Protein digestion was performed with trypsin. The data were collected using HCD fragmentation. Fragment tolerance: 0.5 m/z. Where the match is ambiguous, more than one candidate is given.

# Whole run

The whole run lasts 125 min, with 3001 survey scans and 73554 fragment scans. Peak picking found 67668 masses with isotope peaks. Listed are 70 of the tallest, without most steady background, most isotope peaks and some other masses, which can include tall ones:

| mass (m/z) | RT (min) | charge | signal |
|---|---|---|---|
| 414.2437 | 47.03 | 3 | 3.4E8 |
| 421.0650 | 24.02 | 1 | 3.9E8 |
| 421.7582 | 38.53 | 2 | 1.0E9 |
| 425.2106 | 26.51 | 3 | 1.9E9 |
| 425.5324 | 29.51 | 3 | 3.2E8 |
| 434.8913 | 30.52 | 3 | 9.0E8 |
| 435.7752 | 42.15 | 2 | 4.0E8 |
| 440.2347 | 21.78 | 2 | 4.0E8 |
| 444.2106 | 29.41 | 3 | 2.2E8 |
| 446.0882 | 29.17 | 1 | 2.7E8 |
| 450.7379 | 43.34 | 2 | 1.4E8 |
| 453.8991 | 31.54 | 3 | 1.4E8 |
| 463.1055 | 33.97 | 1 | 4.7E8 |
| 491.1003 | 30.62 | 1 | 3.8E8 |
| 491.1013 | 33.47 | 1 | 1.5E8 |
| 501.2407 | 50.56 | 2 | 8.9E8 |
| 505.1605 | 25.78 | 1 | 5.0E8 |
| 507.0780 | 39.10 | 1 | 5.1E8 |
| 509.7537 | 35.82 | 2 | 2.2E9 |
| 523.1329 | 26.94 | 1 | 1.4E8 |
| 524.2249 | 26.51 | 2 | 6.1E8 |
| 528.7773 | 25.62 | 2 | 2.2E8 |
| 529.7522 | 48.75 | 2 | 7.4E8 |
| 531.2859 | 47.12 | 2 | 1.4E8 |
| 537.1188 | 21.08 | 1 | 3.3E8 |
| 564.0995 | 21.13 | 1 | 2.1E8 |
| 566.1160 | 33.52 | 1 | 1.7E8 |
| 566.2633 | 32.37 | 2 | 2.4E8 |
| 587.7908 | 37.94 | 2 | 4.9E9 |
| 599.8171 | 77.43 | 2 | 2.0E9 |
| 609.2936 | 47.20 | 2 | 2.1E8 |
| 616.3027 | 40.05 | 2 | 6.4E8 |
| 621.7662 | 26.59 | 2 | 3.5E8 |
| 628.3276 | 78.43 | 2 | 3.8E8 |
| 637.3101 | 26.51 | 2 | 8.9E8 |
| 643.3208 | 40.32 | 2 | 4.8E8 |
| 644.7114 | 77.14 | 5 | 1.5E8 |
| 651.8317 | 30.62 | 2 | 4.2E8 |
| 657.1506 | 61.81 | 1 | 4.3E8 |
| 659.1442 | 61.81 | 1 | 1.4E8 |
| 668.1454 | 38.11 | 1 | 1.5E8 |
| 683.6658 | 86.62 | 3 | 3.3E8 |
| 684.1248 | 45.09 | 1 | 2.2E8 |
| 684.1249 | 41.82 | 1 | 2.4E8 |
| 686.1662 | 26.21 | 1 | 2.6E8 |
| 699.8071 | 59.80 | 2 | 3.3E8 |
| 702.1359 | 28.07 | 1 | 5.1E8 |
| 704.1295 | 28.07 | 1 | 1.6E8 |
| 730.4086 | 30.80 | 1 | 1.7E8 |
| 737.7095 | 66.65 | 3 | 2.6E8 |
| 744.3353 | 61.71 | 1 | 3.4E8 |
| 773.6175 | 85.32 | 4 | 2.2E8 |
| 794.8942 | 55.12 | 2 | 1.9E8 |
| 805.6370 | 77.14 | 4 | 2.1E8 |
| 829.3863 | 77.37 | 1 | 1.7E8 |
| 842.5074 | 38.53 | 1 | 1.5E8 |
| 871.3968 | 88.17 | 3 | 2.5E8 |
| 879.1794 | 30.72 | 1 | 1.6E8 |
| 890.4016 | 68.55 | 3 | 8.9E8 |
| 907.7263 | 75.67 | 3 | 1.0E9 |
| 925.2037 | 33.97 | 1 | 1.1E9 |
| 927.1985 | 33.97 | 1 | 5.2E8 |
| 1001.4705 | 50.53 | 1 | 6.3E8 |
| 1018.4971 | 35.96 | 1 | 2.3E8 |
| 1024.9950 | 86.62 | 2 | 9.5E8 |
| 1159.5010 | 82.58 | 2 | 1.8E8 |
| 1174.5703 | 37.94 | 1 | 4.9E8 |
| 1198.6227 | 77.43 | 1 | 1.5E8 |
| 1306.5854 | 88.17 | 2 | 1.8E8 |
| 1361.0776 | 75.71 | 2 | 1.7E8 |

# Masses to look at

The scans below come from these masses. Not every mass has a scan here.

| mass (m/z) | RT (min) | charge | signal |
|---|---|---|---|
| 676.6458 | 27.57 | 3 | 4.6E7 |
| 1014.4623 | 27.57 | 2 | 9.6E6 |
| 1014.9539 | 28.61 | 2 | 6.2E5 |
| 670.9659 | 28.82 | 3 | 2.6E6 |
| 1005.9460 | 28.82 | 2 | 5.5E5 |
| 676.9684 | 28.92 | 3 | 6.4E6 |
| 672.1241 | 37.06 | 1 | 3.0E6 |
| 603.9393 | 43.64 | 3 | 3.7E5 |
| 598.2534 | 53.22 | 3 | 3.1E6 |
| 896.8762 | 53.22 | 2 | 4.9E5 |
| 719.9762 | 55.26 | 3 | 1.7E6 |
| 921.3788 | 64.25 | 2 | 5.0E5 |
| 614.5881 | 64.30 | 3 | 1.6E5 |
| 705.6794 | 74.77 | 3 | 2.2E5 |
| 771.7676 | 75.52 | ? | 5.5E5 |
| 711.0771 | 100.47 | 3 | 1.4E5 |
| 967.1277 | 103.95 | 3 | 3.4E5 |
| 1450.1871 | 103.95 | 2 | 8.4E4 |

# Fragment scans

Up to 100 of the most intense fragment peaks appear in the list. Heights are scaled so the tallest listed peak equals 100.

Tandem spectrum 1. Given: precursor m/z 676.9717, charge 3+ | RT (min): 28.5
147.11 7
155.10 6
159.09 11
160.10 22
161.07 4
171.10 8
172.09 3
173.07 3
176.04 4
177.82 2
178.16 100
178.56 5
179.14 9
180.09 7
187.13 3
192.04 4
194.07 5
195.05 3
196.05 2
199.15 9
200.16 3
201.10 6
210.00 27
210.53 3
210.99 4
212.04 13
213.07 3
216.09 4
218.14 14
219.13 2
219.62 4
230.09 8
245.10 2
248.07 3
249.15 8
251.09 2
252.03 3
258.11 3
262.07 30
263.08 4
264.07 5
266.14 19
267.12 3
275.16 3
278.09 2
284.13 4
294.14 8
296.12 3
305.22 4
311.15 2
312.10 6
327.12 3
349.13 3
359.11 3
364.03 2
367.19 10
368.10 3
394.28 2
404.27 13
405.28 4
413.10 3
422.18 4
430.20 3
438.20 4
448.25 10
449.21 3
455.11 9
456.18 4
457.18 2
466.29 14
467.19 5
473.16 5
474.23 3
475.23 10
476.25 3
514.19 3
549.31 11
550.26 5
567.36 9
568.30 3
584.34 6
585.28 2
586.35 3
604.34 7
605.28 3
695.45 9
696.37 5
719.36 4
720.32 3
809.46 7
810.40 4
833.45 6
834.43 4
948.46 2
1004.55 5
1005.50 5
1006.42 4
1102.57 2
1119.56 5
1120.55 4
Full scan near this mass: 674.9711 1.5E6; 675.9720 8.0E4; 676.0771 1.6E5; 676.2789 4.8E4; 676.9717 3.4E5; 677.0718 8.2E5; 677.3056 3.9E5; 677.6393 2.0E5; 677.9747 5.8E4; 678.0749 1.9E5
Peak annotations: 147.11 y1 +K; 218.14 y2 +A; 404.27 y3 +W; 475.23 y4 +A; 604.34 y5 +E; 719.36 y6 +D; 833.45 y7 +N; 948.46 y8 +N(deam); 1119.56 y10 +NG; 266.14 b2 +HQ; 367.19 b3 +T; 466.29 b4 +V; 567.36 b5 +T; 695.45 b6 +Q; 809.46 b7 +N; 586.35 y5-H2O; 249.15 b2-NH3; 448.25 b4-H2O; 549.31 b5-H2O; 159.09 Imm-W; 368.10 b3 isotope; 467.19 b4 isotope; 476.25 y4 isotope; 568.30 b5 isotope; 605.28 y5 isotope; 696.37 b6 isotope; 810.40 b7 isotope; 834.43 y7 isotope; 1120.55 y10 isotope
Leading candidate: HQTVTQNTNGN(deam)NDEAWAK
Confidence in the match: toss-up
Next best: HQTVTQNTN(deam)GNNDEAWAK (long shot); HQTVTQNTNGNN(deam)DEAWAK (long shot)

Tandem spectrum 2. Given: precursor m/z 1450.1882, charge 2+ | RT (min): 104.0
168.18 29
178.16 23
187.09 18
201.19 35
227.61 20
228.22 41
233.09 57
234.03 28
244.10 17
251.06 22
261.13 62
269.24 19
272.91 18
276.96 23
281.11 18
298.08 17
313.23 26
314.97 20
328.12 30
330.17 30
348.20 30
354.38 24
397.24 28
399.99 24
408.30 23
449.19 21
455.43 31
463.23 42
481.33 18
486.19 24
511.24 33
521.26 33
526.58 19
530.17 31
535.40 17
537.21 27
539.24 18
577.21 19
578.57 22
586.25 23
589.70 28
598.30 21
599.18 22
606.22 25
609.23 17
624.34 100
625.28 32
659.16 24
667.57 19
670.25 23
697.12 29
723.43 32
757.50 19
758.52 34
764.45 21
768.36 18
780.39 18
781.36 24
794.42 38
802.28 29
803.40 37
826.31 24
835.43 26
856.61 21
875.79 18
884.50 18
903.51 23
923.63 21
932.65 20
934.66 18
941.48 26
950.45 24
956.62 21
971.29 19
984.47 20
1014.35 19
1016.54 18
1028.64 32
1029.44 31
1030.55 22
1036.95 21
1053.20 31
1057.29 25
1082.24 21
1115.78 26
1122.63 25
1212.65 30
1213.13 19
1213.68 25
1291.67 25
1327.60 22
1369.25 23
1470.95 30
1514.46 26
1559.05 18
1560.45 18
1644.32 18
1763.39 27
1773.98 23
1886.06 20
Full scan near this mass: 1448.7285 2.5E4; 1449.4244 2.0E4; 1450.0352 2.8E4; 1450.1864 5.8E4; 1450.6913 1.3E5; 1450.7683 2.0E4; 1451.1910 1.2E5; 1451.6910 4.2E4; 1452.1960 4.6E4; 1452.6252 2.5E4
Peak annotations: 261.13 y2 +NK; 408.30 y3 +F; 537.21 y4 +E; 624.34 y5 +S; 723.43 y6 +V; 794.42 y7 +A; 941.48 y8 +F; 1028.64 y9 +S; 1212.65 y11 +AL; 228.22 b3 +LGG; 803.40 b8; 1016.54 b10 +VN; 884.50 b9-H2O; 313.23 a4; 625.28 y5 isotope
Leading candidate: LGGLM(ox)EADVNEEGVQEALSFAVSEFNK
Confidence in the match: near certain

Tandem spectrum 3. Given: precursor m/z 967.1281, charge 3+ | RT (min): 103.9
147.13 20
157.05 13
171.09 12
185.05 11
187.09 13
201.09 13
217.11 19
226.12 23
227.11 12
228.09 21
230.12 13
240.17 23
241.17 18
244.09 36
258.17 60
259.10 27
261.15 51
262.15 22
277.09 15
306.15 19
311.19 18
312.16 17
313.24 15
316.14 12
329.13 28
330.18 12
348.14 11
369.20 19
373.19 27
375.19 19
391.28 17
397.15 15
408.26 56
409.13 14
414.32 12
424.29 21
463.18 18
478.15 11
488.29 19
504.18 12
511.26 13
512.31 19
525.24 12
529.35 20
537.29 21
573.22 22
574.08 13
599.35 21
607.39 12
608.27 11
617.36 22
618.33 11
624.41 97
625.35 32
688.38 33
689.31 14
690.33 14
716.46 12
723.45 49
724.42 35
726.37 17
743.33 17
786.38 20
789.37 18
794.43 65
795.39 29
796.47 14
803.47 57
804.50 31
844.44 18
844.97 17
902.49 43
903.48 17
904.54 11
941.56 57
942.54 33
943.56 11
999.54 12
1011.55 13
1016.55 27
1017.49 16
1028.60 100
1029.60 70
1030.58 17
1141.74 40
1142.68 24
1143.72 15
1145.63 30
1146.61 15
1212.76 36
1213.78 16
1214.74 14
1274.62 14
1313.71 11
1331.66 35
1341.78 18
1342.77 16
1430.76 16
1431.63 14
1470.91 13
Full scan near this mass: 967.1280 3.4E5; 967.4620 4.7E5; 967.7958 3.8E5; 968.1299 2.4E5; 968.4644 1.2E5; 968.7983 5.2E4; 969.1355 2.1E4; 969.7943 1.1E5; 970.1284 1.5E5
Same neutral mass as scan 2, in a different charge state and at about the same time. The peaks in common include scan 2's y3, y4, y5, y6, y7, y8, y9 and y11.
Peak annotations: 147.13 y1 +K; 261.15 y2 +N; 408.26 y3 +F; 537.29 y4 +E; 624.41 y5 +S; 723.45 y6 +V; 794.43 y7 +A; 941.56 y8 +F; 1028.60 y9 +S; 1141.74 y10 +L; 1212.76 y11 +A; 1341.78 y12 +E; 488.29 b5; 617.36 b6 +E; 688.38 b7 +A; 803.47 b8 +D; 902.49 b9 +V; 1016.55 b10 +N; 1145.63 b11 +E; 1274.62 b12 +E; 1331.66 b13 +G; 1430.76 b14 +V; 844.44 b16²⁺ +QE; 391.28 y3-NH3; 1011.55 y9-NH3; 599.35 b6-H2O; 999.54 y18²⁺ or b10-NH3; 409.13 y3 isotope; 618.33 b6 isotope; 625.35 y5 isotope; 689.31 b7 isotope; 795.39 y7 isotope; 804.50 b8 isotope; 903.48 b9 isotope; 1017.49 b10 isotope; 1029.60 y9 isotope; 1142.68 y10 isotope; 1146.61 b11 isotope; 1213.78 y11 isotope; 1342.77 y12 isotope; 1431.63 b14 isotope
Leading candidate: LGGLM(ox)EADVNEEGVQEALSFAVSEFNK
Confidence in the match: near certain

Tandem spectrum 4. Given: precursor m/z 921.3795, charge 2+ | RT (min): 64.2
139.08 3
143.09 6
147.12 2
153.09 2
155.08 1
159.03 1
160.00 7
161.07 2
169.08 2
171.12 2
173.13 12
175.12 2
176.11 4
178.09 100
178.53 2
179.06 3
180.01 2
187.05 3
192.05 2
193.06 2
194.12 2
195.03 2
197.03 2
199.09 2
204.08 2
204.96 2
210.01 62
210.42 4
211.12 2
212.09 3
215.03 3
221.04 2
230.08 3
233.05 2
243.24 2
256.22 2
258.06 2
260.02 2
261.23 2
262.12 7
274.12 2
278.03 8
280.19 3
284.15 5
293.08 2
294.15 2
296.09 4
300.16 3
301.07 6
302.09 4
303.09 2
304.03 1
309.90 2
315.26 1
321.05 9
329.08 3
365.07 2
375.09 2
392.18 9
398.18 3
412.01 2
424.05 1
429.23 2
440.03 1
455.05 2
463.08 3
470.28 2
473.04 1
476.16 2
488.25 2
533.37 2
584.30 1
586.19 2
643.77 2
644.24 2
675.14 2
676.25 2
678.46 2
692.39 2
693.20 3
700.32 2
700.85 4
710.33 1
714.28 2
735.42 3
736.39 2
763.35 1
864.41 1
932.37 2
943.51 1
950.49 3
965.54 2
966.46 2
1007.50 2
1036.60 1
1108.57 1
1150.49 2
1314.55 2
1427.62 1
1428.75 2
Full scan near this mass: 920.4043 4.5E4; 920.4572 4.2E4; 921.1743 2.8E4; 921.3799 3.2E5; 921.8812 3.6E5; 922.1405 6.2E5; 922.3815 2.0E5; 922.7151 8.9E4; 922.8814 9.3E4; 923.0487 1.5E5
Peak annotations: 173.13 y2 +GP; 321.05 b2 +C(cam)C(cam); 392.18 b3 +A; 463.08 b4 +A; 693.20 b6 +DD; 950.49 b8 +KE; 284.15 y3-H2O; 398.18 y4-NH3; 675.14 b6-H2O; 1150.49 b10-NH3
Leading candidate: C(cam)C(cam)AADDKEGC(cam)FLLEGP
Confidence in the match: very likely

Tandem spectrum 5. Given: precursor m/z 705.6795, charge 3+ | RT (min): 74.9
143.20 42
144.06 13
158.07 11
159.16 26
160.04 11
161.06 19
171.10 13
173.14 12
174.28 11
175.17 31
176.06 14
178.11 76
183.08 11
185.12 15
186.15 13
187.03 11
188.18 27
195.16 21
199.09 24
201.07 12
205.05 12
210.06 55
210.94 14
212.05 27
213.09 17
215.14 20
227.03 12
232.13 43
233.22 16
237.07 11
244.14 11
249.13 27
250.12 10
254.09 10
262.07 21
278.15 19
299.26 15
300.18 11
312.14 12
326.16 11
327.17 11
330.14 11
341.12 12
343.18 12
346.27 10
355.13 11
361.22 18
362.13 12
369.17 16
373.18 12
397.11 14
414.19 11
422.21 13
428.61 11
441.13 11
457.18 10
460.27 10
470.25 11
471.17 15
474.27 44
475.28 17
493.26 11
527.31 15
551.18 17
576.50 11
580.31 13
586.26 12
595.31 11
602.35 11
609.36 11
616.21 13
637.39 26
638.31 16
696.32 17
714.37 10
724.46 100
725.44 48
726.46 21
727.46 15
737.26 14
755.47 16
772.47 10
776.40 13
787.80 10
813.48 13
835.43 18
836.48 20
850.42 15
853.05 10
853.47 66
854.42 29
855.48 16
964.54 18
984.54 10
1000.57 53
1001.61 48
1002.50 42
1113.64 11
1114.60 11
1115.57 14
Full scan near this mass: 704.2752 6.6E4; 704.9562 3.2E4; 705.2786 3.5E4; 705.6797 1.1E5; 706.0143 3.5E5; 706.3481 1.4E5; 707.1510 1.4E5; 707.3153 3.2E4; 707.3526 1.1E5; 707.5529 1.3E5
Peak annotations: 175.17 y1 +R; 232.13 y2 +G; 361.22 y3 +E; 474.27 y4 +I; 637.39 y5 +Y; 724.46 y6 +S; 853.47 y7 +E; 1000.57 y8 +F; 1113.64 y9 +L; 171.10 b1 +(cam)-L; 299.26 b2 +Q; 414.19 b3 +D; 772.47 b6 +KTE; 1115.57 b9 +TEL; 696.32 b11²⁺ +FE; 215.14 y2-NH3; 343.18 y3-H2O; 835.43 y7-H2O; 984.54 b8-H2O; 143.20 a1; 475.28 y4 isotope; 725.44 y6 isotope; 854.42 y7 isotope
Leading candidate: (cam)-LQDKTETELFESYIEGR
Confidence in the match: likely

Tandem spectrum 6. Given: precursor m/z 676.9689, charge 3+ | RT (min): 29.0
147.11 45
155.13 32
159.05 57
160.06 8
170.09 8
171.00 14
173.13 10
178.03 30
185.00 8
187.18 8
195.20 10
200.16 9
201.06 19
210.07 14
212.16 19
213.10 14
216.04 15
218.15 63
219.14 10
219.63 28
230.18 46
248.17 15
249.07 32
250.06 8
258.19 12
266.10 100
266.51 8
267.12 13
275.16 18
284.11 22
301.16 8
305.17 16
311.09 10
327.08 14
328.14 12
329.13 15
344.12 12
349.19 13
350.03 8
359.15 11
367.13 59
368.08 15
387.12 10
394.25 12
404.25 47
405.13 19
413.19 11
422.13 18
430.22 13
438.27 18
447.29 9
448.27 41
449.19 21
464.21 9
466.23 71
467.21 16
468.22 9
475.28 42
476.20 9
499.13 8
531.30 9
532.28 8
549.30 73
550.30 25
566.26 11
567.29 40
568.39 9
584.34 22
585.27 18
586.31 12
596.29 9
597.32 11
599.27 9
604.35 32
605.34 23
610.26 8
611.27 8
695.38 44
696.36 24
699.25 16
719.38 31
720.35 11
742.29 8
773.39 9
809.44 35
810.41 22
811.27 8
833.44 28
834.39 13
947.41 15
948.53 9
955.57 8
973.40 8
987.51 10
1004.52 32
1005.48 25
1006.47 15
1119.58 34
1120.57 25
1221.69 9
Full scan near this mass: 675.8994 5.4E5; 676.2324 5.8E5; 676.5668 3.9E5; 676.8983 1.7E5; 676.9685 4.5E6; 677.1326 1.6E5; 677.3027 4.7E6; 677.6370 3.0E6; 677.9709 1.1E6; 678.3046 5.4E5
Peak annotations: 147.11 y1 +K; 218.15 y2 +A; 404.25 y3 +W; 475.28 y4 +A; 604.35 y5 +E; 719.38 y6 +D; 833.44 y7 +N; 947.41 y8 +N; 1004.52 y9 +G; 1119.58 y10 +N(deam); 266.10 b2 +HQ; 367.13 b3 +T; 466.23 b4 +V; 567.29 b5 +T; 695.38 b6 +Q; 809.44 b7 +N; 200.16 y2-H2O; 248.17 b2-H2O; 249.07 b2-NH3; 349.19 b3-H2O; 448.27 b4-H2O; 549.30 b5-H2O; 438.27 a4; 159.05 Imm-W; 368.08 b3 isotope; 467.21 b4 isotope; 476.20 y4 isotope; 568.39 b5 isotope; 696.36 b6 isotope; 720.35 y6 isotope; 810.41 b7 isotope; 834.39 y7 isotope; 948.53 y8 isotope; 1005.48 y9 isotope; 1120.57 y10 isotope
Leading candidate: HQTVTQNTN(deam)GNNDEAWAK
Confidence in the match: toss-up
Next best: HQTVTQNTNGNN(deam)DEAWAK (long shot); HQTVTQNTNGN(deam)NDEAWAK (long shot)

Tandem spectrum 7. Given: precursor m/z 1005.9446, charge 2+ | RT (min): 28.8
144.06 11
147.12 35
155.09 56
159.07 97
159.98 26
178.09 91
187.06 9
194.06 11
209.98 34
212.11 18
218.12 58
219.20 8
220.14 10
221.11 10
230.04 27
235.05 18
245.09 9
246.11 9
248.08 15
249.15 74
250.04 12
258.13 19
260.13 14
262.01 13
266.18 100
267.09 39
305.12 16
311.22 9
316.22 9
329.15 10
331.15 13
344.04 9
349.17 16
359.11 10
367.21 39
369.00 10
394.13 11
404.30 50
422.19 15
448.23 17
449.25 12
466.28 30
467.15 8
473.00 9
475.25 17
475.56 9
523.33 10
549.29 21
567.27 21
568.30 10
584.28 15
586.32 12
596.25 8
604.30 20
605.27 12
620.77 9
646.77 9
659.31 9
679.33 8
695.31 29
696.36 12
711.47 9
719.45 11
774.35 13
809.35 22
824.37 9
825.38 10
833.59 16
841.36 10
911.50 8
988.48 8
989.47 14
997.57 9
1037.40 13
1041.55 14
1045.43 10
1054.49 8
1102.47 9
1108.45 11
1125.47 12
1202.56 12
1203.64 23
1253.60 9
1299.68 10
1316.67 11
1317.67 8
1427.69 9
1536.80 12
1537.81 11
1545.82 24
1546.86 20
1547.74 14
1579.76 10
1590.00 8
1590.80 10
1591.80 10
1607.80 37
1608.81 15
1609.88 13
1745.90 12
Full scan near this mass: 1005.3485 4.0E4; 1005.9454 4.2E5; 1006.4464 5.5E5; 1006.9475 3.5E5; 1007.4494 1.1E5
Peak annotations: 147.12 y1 +K; 218.12 y2 +A; 404.30 y3 +W; 475.25 y4 +A; 604.30 y5 +E; 719.45 y6 +D; 1202.56 y11; 1316.67 y12 +N; 1545.82 y14 +TQ; 1745.90 y16 +TV; 266.18 b2 +HQ; 367.21 b3 +T; 466.28 b4 +V; 567.27 b5 +T; 695.31 b6 +Q; 809.35 b7 +N; 1607.80 b15; 586.32 y5-H2O; 248.08 b2-H2O; 249.15 b2-NH3; 349.17 b3-H2O; 448.23 b4-H2O; 549.29 b5-H2O; 989.47 b9-H2O; 159.07 Imm-W; 467.15 b4 isotope; 568.30 b5 isotope; 696.36 b6 isotope; 1317.67 y12 isotope; 1546.86 y14 isotope; 1608.81 b15 isotope
Leading candidate: HQTVTQNTN(-nh3)GNNDEAWAK
Confidence in the match: toss-up
Next best: HQTVTQNTNGN(-nh3)NDEAWAK (long shot); HQTVTQNTNGNN(-nh3)DEAWAK (long shot)

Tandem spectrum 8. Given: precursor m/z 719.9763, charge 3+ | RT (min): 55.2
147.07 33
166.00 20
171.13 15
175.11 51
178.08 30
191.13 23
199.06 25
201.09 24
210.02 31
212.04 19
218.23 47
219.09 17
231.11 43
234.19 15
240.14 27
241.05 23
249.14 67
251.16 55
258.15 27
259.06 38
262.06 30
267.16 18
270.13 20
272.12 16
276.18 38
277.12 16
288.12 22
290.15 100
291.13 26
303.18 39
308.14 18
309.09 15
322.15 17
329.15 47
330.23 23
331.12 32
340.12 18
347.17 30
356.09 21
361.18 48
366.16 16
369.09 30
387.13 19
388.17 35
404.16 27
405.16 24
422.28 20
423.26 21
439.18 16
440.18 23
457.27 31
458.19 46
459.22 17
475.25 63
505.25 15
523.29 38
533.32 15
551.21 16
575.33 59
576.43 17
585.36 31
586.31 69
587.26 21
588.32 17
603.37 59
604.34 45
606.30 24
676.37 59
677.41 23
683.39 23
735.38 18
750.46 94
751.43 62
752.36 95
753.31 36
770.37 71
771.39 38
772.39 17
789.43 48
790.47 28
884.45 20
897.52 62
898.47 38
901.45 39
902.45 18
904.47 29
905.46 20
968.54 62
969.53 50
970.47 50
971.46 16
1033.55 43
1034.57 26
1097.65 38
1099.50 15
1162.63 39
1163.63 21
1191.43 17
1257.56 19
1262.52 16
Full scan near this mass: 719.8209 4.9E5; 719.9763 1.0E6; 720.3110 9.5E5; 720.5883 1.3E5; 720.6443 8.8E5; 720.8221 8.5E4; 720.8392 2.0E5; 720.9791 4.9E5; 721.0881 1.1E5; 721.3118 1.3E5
Peak annotations: 147.07 y1 +K; 218.23 y2 +A; 347.17 y3 +E; 475.25 y4 +Q; 603.37 y5 +Q; 750.46 y6 +F; 897.52 y7 +F; 968.54 y8 +A; 1097.65 y9 +E; 1257.56 y10 +C(cam); 251.16 b2 +IH; 308.14 b3 +G; 422.28 b4 +N; 523.29 b5 +T; 683.39 b6 +C(cam); 770.37 b7 +S; 901.45 b8 +M; 505.25 b5-H2O; 752.36 b7-H2O; 753.31 b7-H2O isotope; 771.39 b7 isotope; 898.47 y7 isotope; 902.45 b8 isotope
Leading candidate: IHGNTC(cam)SMC(cam)EAFFQQEAK
Confidence in the match: near certain

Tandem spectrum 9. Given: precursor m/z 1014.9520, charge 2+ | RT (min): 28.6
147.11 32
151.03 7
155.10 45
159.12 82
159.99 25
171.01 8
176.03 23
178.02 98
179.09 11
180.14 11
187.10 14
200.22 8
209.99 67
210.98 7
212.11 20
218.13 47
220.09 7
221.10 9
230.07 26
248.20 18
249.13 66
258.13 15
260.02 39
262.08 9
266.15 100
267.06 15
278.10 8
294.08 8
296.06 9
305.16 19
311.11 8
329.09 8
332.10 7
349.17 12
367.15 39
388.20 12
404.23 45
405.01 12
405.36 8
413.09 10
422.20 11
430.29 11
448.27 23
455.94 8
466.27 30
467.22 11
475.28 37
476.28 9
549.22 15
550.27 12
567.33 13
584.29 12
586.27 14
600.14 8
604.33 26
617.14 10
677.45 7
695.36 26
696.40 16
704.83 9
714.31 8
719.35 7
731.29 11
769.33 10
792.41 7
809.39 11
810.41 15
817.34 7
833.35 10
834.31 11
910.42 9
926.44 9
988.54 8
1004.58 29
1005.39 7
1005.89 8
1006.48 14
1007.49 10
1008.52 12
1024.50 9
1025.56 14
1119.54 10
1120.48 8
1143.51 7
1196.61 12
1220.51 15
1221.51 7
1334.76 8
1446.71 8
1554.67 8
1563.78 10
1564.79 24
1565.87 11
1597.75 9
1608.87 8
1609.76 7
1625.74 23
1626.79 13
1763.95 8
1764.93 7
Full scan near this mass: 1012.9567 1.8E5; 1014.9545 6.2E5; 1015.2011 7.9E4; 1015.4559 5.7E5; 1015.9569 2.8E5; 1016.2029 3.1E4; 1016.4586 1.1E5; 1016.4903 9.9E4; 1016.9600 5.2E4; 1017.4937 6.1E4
Peak annotations: 147.11 y1 +K; 218.13 y2 +A; 404.23 y3 +W; 475.28 y4 +A; 604.33 y5 +E; 719.35 y6 +D; 833.35 y7 +N; 1004.58 y9 +GN; 1119.54 y10 +N(deam); 1220.51 y11 +T; 1334.76 y12 +N; 1563.78 y14 +TQ; 1763.95 y16 +TV; 266.15 b2 +HQ; 367.15 b3 +T; 466.27 b4 +V; 567.33 b5 +T; 695.36 b6 +Q; 809.39 b7 +N; 910.42 b8 +T; 1025.56 b9 +N(deam); 1196.61 b11 +GN; 1554.67 b14 +NDE; 1625.74 b15 +A; 200.22 y2-H2O; 586.27 y5-H2O; 248.20 b2-H2O; 249.13 b2-NH3; 349.17 b3-H2O; 448.27 b4-H2O; 549.22 b5-H2O; 677.45 b6-H2O; 792.41 b7-NH3; 1008.52 b9-NH3; 1005.89 parent-H2O²⁺; 159.12 Imm-W; 467.22 b4 isotope; 476.28 y4 isotope; 1005.39 y9 isotope; 1120.48 y10 isotope; 1221.51 y11 isotope; 1626.79 b15 isotope; 1764.93 y16 isotope
Leading candidate: HQTVTQNTN(deam)GNNDEAWAK
Confidence in the match: likely
Next best: HQTVTQNTNGN(deam)NDEAWAK (long shot); HQTVTQNTNGNN(deam)DEAWAK (long shot)

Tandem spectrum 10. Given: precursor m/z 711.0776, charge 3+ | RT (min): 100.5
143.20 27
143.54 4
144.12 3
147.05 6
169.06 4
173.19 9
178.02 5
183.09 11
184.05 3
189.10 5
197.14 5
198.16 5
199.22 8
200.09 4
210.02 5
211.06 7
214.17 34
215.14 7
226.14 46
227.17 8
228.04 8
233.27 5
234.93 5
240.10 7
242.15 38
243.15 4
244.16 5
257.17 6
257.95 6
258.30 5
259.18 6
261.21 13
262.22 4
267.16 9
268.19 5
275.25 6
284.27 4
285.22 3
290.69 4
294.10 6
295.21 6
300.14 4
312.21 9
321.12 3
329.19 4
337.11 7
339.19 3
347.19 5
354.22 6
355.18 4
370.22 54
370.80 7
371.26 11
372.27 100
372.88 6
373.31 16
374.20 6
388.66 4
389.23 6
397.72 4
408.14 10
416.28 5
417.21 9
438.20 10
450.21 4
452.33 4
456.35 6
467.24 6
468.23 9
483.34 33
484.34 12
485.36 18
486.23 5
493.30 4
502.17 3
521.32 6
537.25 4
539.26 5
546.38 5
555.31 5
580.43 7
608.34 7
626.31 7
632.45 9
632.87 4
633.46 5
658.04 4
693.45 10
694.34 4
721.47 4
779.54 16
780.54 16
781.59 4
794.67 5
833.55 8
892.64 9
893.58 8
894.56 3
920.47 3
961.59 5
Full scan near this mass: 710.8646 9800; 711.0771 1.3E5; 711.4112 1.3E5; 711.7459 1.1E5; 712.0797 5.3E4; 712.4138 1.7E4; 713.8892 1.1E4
Peak annotations: 275.25 y2 +QK; 372.27 y3 +P; 485.36 y4 +L; 632.45 y5 +F; 779.54 y6 +F; 892.64 y7 +I; 242.15 b2 +(cam)-IA; 370.22 b3 +Q; 483.34 b4 +L; 580.43 b5 +P; 693.45 b6 +L; 468.23 y4-NH3; 833.55 b8-H2O; 143.20 a1; 214.17 a2; 484.34 b4 isotope; 486.23 y4 isotope; 694.34 b6 isotope
Leading candidate: (cam)-IAQLPLTGSTSIIFFLPQK
Confidence in the match: likely

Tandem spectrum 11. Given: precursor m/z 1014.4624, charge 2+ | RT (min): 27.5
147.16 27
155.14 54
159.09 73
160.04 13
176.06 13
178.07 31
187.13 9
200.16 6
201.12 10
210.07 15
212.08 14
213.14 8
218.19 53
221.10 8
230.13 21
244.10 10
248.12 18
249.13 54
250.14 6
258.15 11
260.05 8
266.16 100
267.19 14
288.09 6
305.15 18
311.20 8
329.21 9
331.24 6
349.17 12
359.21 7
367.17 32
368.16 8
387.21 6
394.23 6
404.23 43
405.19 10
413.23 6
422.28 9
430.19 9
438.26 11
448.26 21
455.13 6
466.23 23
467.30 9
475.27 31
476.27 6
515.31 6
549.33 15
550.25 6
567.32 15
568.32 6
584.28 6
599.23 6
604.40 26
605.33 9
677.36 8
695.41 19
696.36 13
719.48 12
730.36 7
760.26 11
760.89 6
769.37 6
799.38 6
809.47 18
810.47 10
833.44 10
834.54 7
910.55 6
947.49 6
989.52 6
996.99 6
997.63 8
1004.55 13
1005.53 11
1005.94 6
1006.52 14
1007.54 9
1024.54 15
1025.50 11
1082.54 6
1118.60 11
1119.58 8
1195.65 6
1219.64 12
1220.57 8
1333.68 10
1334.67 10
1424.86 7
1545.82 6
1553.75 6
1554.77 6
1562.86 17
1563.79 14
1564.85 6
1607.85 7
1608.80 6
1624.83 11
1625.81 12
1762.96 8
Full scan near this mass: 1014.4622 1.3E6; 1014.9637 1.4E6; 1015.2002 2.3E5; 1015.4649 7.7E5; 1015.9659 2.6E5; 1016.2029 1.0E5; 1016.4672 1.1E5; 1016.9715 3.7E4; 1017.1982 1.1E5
Peak annotations: 147.16 y1 +K; 218.19 y2 +A; 404.23 y3 +W; 475.27 y4 +A; 604.40 y5 +E; 719.48 y6 +D; 833.44 y7 +N; 947.49 y8 +N; 1004.55 y9 +G; 1118.60 y10 +N; 1219.64 y11 +T; 1333.68 y12 +N; 1562.86 y14 +TQ; 1762.96 y16 +TV; 266.16 b2 +HQ; 367.17 b3 +T; 466.23 b4 +V; 567.32 b5 +T; 695.41 b6 +Q; 809.47 b7 +N; 910.55 b8 +T; 1024.54 b9 +N; 1195.65 b11 +GN; 1553.75 b14 +NDE; 1624.83 b15 +A; 200.16 y2-H2O; 201.12 y2-NH3; 387.21 y3-NH3; 1545.82 y14-NH3; 248.12 b2-H2O; 249.13 b2-NH3; 349.17 b3-H2O; 448.26 b4-H2O; 549.33 b5-H2O; 677.36 b6-H2O; 1006.52 b9-H2O; 438.26 a4; 159.09 Imm-W; 368.16 b3 isotope; 405.19 y3 isotope; 467.30 b4 isotope; 476.27 y4 isotope; 568.32 b5 isotope; 605.33 y5 isotope; 810.47 b7 isotope; 1007.54 b9-H2O isotope; 1025.50 b9 isotope; 1119.58 y10 isotope; 1220.57 y11 isotope; 1334.67 y12 isotope; 1554.77 b14 isotope; 1563.79 y14 isotope; 1625.81 b15 isotope
Leading candidate: HQTVTQNTNGNNDEAWAK
Confidence in the match: near certain

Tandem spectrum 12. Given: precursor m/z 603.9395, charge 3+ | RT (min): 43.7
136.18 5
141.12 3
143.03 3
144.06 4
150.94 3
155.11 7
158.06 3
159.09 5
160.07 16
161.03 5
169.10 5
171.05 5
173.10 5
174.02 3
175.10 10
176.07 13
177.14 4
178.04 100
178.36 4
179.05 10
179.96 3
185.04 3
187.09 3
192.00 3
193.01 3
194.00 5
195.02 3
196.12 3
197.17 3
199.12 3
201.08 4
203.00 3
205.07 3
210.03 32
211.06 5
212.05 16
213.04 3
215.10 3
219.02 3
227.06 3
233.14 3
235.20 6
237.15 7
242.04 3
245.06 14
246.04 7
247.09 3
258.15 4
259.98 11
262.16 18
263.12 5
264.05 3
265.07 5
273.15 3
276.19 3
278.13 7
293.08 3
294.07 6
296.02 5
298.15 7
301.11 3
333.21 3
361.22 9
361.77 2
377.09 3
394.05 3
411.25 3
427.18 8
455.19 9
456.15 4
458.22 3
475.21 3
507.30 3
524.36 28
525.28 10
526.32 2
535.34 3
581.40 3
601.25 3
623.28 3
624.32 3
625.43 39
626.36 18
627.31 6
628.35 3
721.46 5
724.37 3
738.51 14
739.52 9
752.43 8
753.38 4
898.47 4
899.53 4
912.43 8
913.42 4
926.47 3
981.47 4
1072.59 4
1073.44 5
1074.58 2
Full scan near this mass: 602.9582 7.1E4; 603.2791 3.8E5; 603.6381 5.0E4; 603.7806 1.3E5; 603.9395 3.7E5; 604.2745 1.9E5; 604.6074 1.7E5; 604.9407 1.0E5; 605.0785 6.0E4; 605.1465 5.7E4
Peak annotations: 175.10 y1 +R; 262.16 y2 +S; 361.22 y3 +V; 524.36 y4 +Y; 625.43 y5 +T; 738.51 y6 +L; 898.47 y7 +C(cam); 155.11 b2 +GP; 455.19 b4 +YH; 623.28 b6 +PA; 752.43 b7 +E; 912.43 b8 +C(cam); 507.30 y4-NH3; 721.46 y6-NH3; 136.18 Imm-Y; 525.28 y4 isotope; 626.36 y5 isotope; 753.38 b7 isotope; 913.42 b8 isotope
Leading candidate: GPYHPAEC(cam)C(cam)LTYVSR
Confidence in the match: near certain

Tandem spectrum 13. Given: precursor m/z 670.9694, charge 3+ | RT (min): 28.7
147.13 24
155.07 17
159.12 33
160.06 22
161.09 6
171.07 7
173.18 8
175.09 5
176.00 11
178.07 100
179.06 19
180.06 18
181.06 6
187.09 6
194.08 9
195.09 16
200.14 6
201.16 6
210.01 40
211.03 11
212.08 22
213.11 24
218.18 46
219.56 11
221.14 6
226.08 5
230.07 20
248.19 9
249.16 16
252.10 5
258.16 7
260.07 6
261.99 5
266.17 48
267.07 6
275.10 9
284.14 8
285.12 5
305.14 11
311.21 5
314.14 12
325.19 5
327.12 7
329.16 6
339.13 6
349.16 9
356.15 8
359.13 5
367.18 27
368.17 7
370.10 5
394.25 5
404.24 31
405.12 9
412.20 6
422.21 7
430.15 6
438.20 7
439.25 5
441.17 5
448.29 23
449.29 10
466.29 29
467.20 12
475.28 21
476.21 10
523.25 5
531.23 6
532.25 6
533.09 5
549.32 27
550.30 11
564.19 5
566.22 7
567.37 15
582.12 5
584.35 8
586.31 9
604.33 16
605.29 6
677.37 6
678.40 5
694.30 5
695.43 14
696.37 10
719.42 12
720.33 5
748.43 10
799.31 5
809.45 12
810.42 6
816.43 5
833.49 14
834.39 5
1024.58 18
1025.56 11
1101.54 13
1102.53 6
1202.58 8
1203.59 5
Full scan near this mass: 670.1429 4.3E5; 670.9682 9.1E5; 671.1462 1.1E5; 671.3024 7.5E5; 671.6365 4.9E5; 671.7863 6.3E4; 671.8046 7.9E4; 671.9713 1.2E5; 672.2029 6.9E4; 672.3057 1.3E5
Peak annotations: 147.13 y1 +K; 218.18 y2 +A; 404.24 y3 +W; 475.28 y4 +A; 604.33 y5 +E; 719.42 y6 +D; 833.49 y7 +N; 1101.54 y10 +NGN(-nh3); 1202.58 y11 +T; 266.17 b2 +HQ; 367.18 b3 +T; 466.29 b4 +V; 567.37 b5 +T; 284.14 b5²⁺; 695.43 b6 +Q; 809.45 b7 +N; 1024.58 b9 +TN; 200.14 y2-H2O; 586.31 y5-H2O; 816.43 y7-NH3; 248.19 b2-H2O; 249.16 b2-NH3; 349.16 b3-H2O; 448.29 b4-H2O; 549.32 b5-H2O; 677.37 b6-H2O; 159.12 Imm-W; 368.17 b3 isotope; 405.12 y3 isotope; 467.20 b4 isotope; 605.29 y5 isotope; 720.33 y6 isotope; 810.42 b7 isotope; 834.39 y7 isotope; 1025.56 b9 isotope; 1102.53 y10 isotope; 1203.59 y11 isotope
Leading candidate: HQTVTQNTNGN(-nh3)NDEAWAK
Confidence in the match: long shot
Next best: HQTVTQNTNGNN(-nh3)DEAWAK (long shot); HQTVTQNTN(-nh3)GNNDEAWAK (long shot)

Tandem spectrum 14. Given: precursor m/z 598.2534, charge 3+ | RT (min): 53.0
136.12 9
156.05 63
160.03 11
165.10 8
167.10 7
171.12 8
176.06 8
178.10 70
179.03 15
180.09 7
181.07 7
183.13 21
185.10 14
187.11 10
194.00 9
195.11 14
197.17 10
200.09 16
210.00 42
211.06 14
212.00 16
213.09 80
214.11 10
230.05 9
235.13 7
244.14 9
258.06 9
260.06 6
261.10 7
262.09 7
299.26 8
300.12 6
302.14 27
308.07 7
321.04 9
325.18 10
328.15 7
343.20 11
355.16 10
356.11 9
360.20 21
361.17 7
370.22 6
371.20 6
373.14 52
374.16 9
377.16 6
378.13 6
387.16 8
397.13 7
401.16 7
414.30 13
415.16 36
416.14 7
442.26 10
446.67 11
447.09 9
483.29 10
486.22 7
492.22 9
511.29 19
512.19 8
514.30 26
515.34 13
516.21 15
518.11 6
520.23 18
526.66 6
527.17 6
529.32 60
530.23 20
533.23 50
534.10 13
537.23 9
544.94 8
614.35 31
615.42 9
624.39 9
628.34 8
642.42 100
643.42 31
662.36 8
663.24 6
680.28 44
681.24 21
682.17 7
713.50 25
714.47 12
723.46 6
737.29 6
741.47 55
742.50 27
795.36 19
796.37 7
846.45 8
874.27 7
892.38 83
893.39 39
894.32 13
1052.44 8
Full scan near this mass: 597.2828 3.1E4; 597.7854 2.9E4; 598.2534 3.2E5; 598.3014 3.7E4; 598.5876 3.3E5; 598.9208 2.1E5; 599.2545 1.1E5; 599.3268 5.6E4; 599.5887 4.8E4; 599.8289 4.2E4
Peak annotations: 156.05 y1 +H; 213.09 y2 +G; 373.14 y3 +C(cam); 187.11 y3²⁺; 533.23 y4 +C(cam); 680.28 y5 +F; 795.36 y6 +D; 892.38 y7 +P; 446.67 y7²⁺; 1052.44 y8 +C(cam); 526.66 y8²⁺; 343.20 b3 +KVD; 414.30 b4 +A; 529.32 b5 +D; 642.42 b6 +L; 741.47 b7 +V; 371.20 b7²⁺; 195.11 y2-H2O; 355.16 y3-H2O; 662.36 y5-H2O; 511.29 b5-H2O; 624.39 b6-H2O; 723.46 b7-H2O; 442.26 b8-H2O²⁺; 374.16 y3 isotope; 530.23 b5 isotope; 534.10 y4 isotope; 643.42 b6 isotope; 681.24 y5 isotope; 742.50 b7 isotope; 796.37 y6 isotope; 893.39 y7 isotope
Leading candidate: KVDADLVC(cam)PDFC(cam)C(cam)GH
Confidence in the match: near certain

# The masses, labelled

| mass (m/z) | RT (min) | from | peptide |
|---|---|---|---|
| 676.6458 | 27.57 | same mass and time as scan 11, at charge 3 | HQTVTQNTNGNNDEAWAK |
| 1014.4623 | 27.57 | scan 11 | HQTVTQNTNGNNDEAWAK |
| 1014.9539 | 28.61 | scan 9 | HQTVTQNTN(deam)GNNDEAWAK (site uncertain) |
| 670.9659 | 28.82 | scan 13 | HQTVTQNTNGN(-nh3)NDEAWAK (only a guess) |
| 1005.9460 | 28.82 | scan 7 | HQTVTQNTN(-nh3)GNNDEAWAK (only a guess) |
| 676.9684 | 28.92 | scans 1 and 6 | HQTVTQNTN(deam)GNNDEAWAK (site uncertain) |
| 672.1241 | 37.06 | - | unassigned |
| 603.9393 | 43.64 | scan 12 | GPYHPAEC(cam)C(cam)LTYVSR |
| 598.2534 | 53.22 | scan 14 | KVDADLVC(cam)PDFC(cam)C(cam)GH |
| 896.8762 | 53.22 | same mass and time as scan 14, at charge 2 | KVDADLVC(cam)PDFC(cam)C(cam)GH |
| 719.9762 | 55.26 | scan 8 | IHGNTC(cam)SMC(cam)EAFFQQEAK |
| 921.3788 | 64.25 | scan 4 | C(cam)C(cam)AADDKEGC(cam)FLLEGP |
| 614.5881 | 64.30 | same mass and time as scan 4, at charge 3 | C(cam)C(cam)AADDKEGC(cam)FLLEGP |
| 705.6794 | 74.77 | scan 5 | (cam)-LQDKTETELFESYIEGR (uncertain) |
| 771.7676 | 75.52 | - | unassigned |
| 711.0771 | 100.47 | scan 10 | (cam)-IAQLPLTGSTSIIFFLPQK (uncertain) |
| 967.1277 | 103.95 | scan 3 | LGGLM(ox)EADVNEEGVQEALSFAVSEFNK |
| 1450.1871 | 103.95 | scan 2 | LGGLM(ox)EADVNEEGVQEALSFAVSEFNK |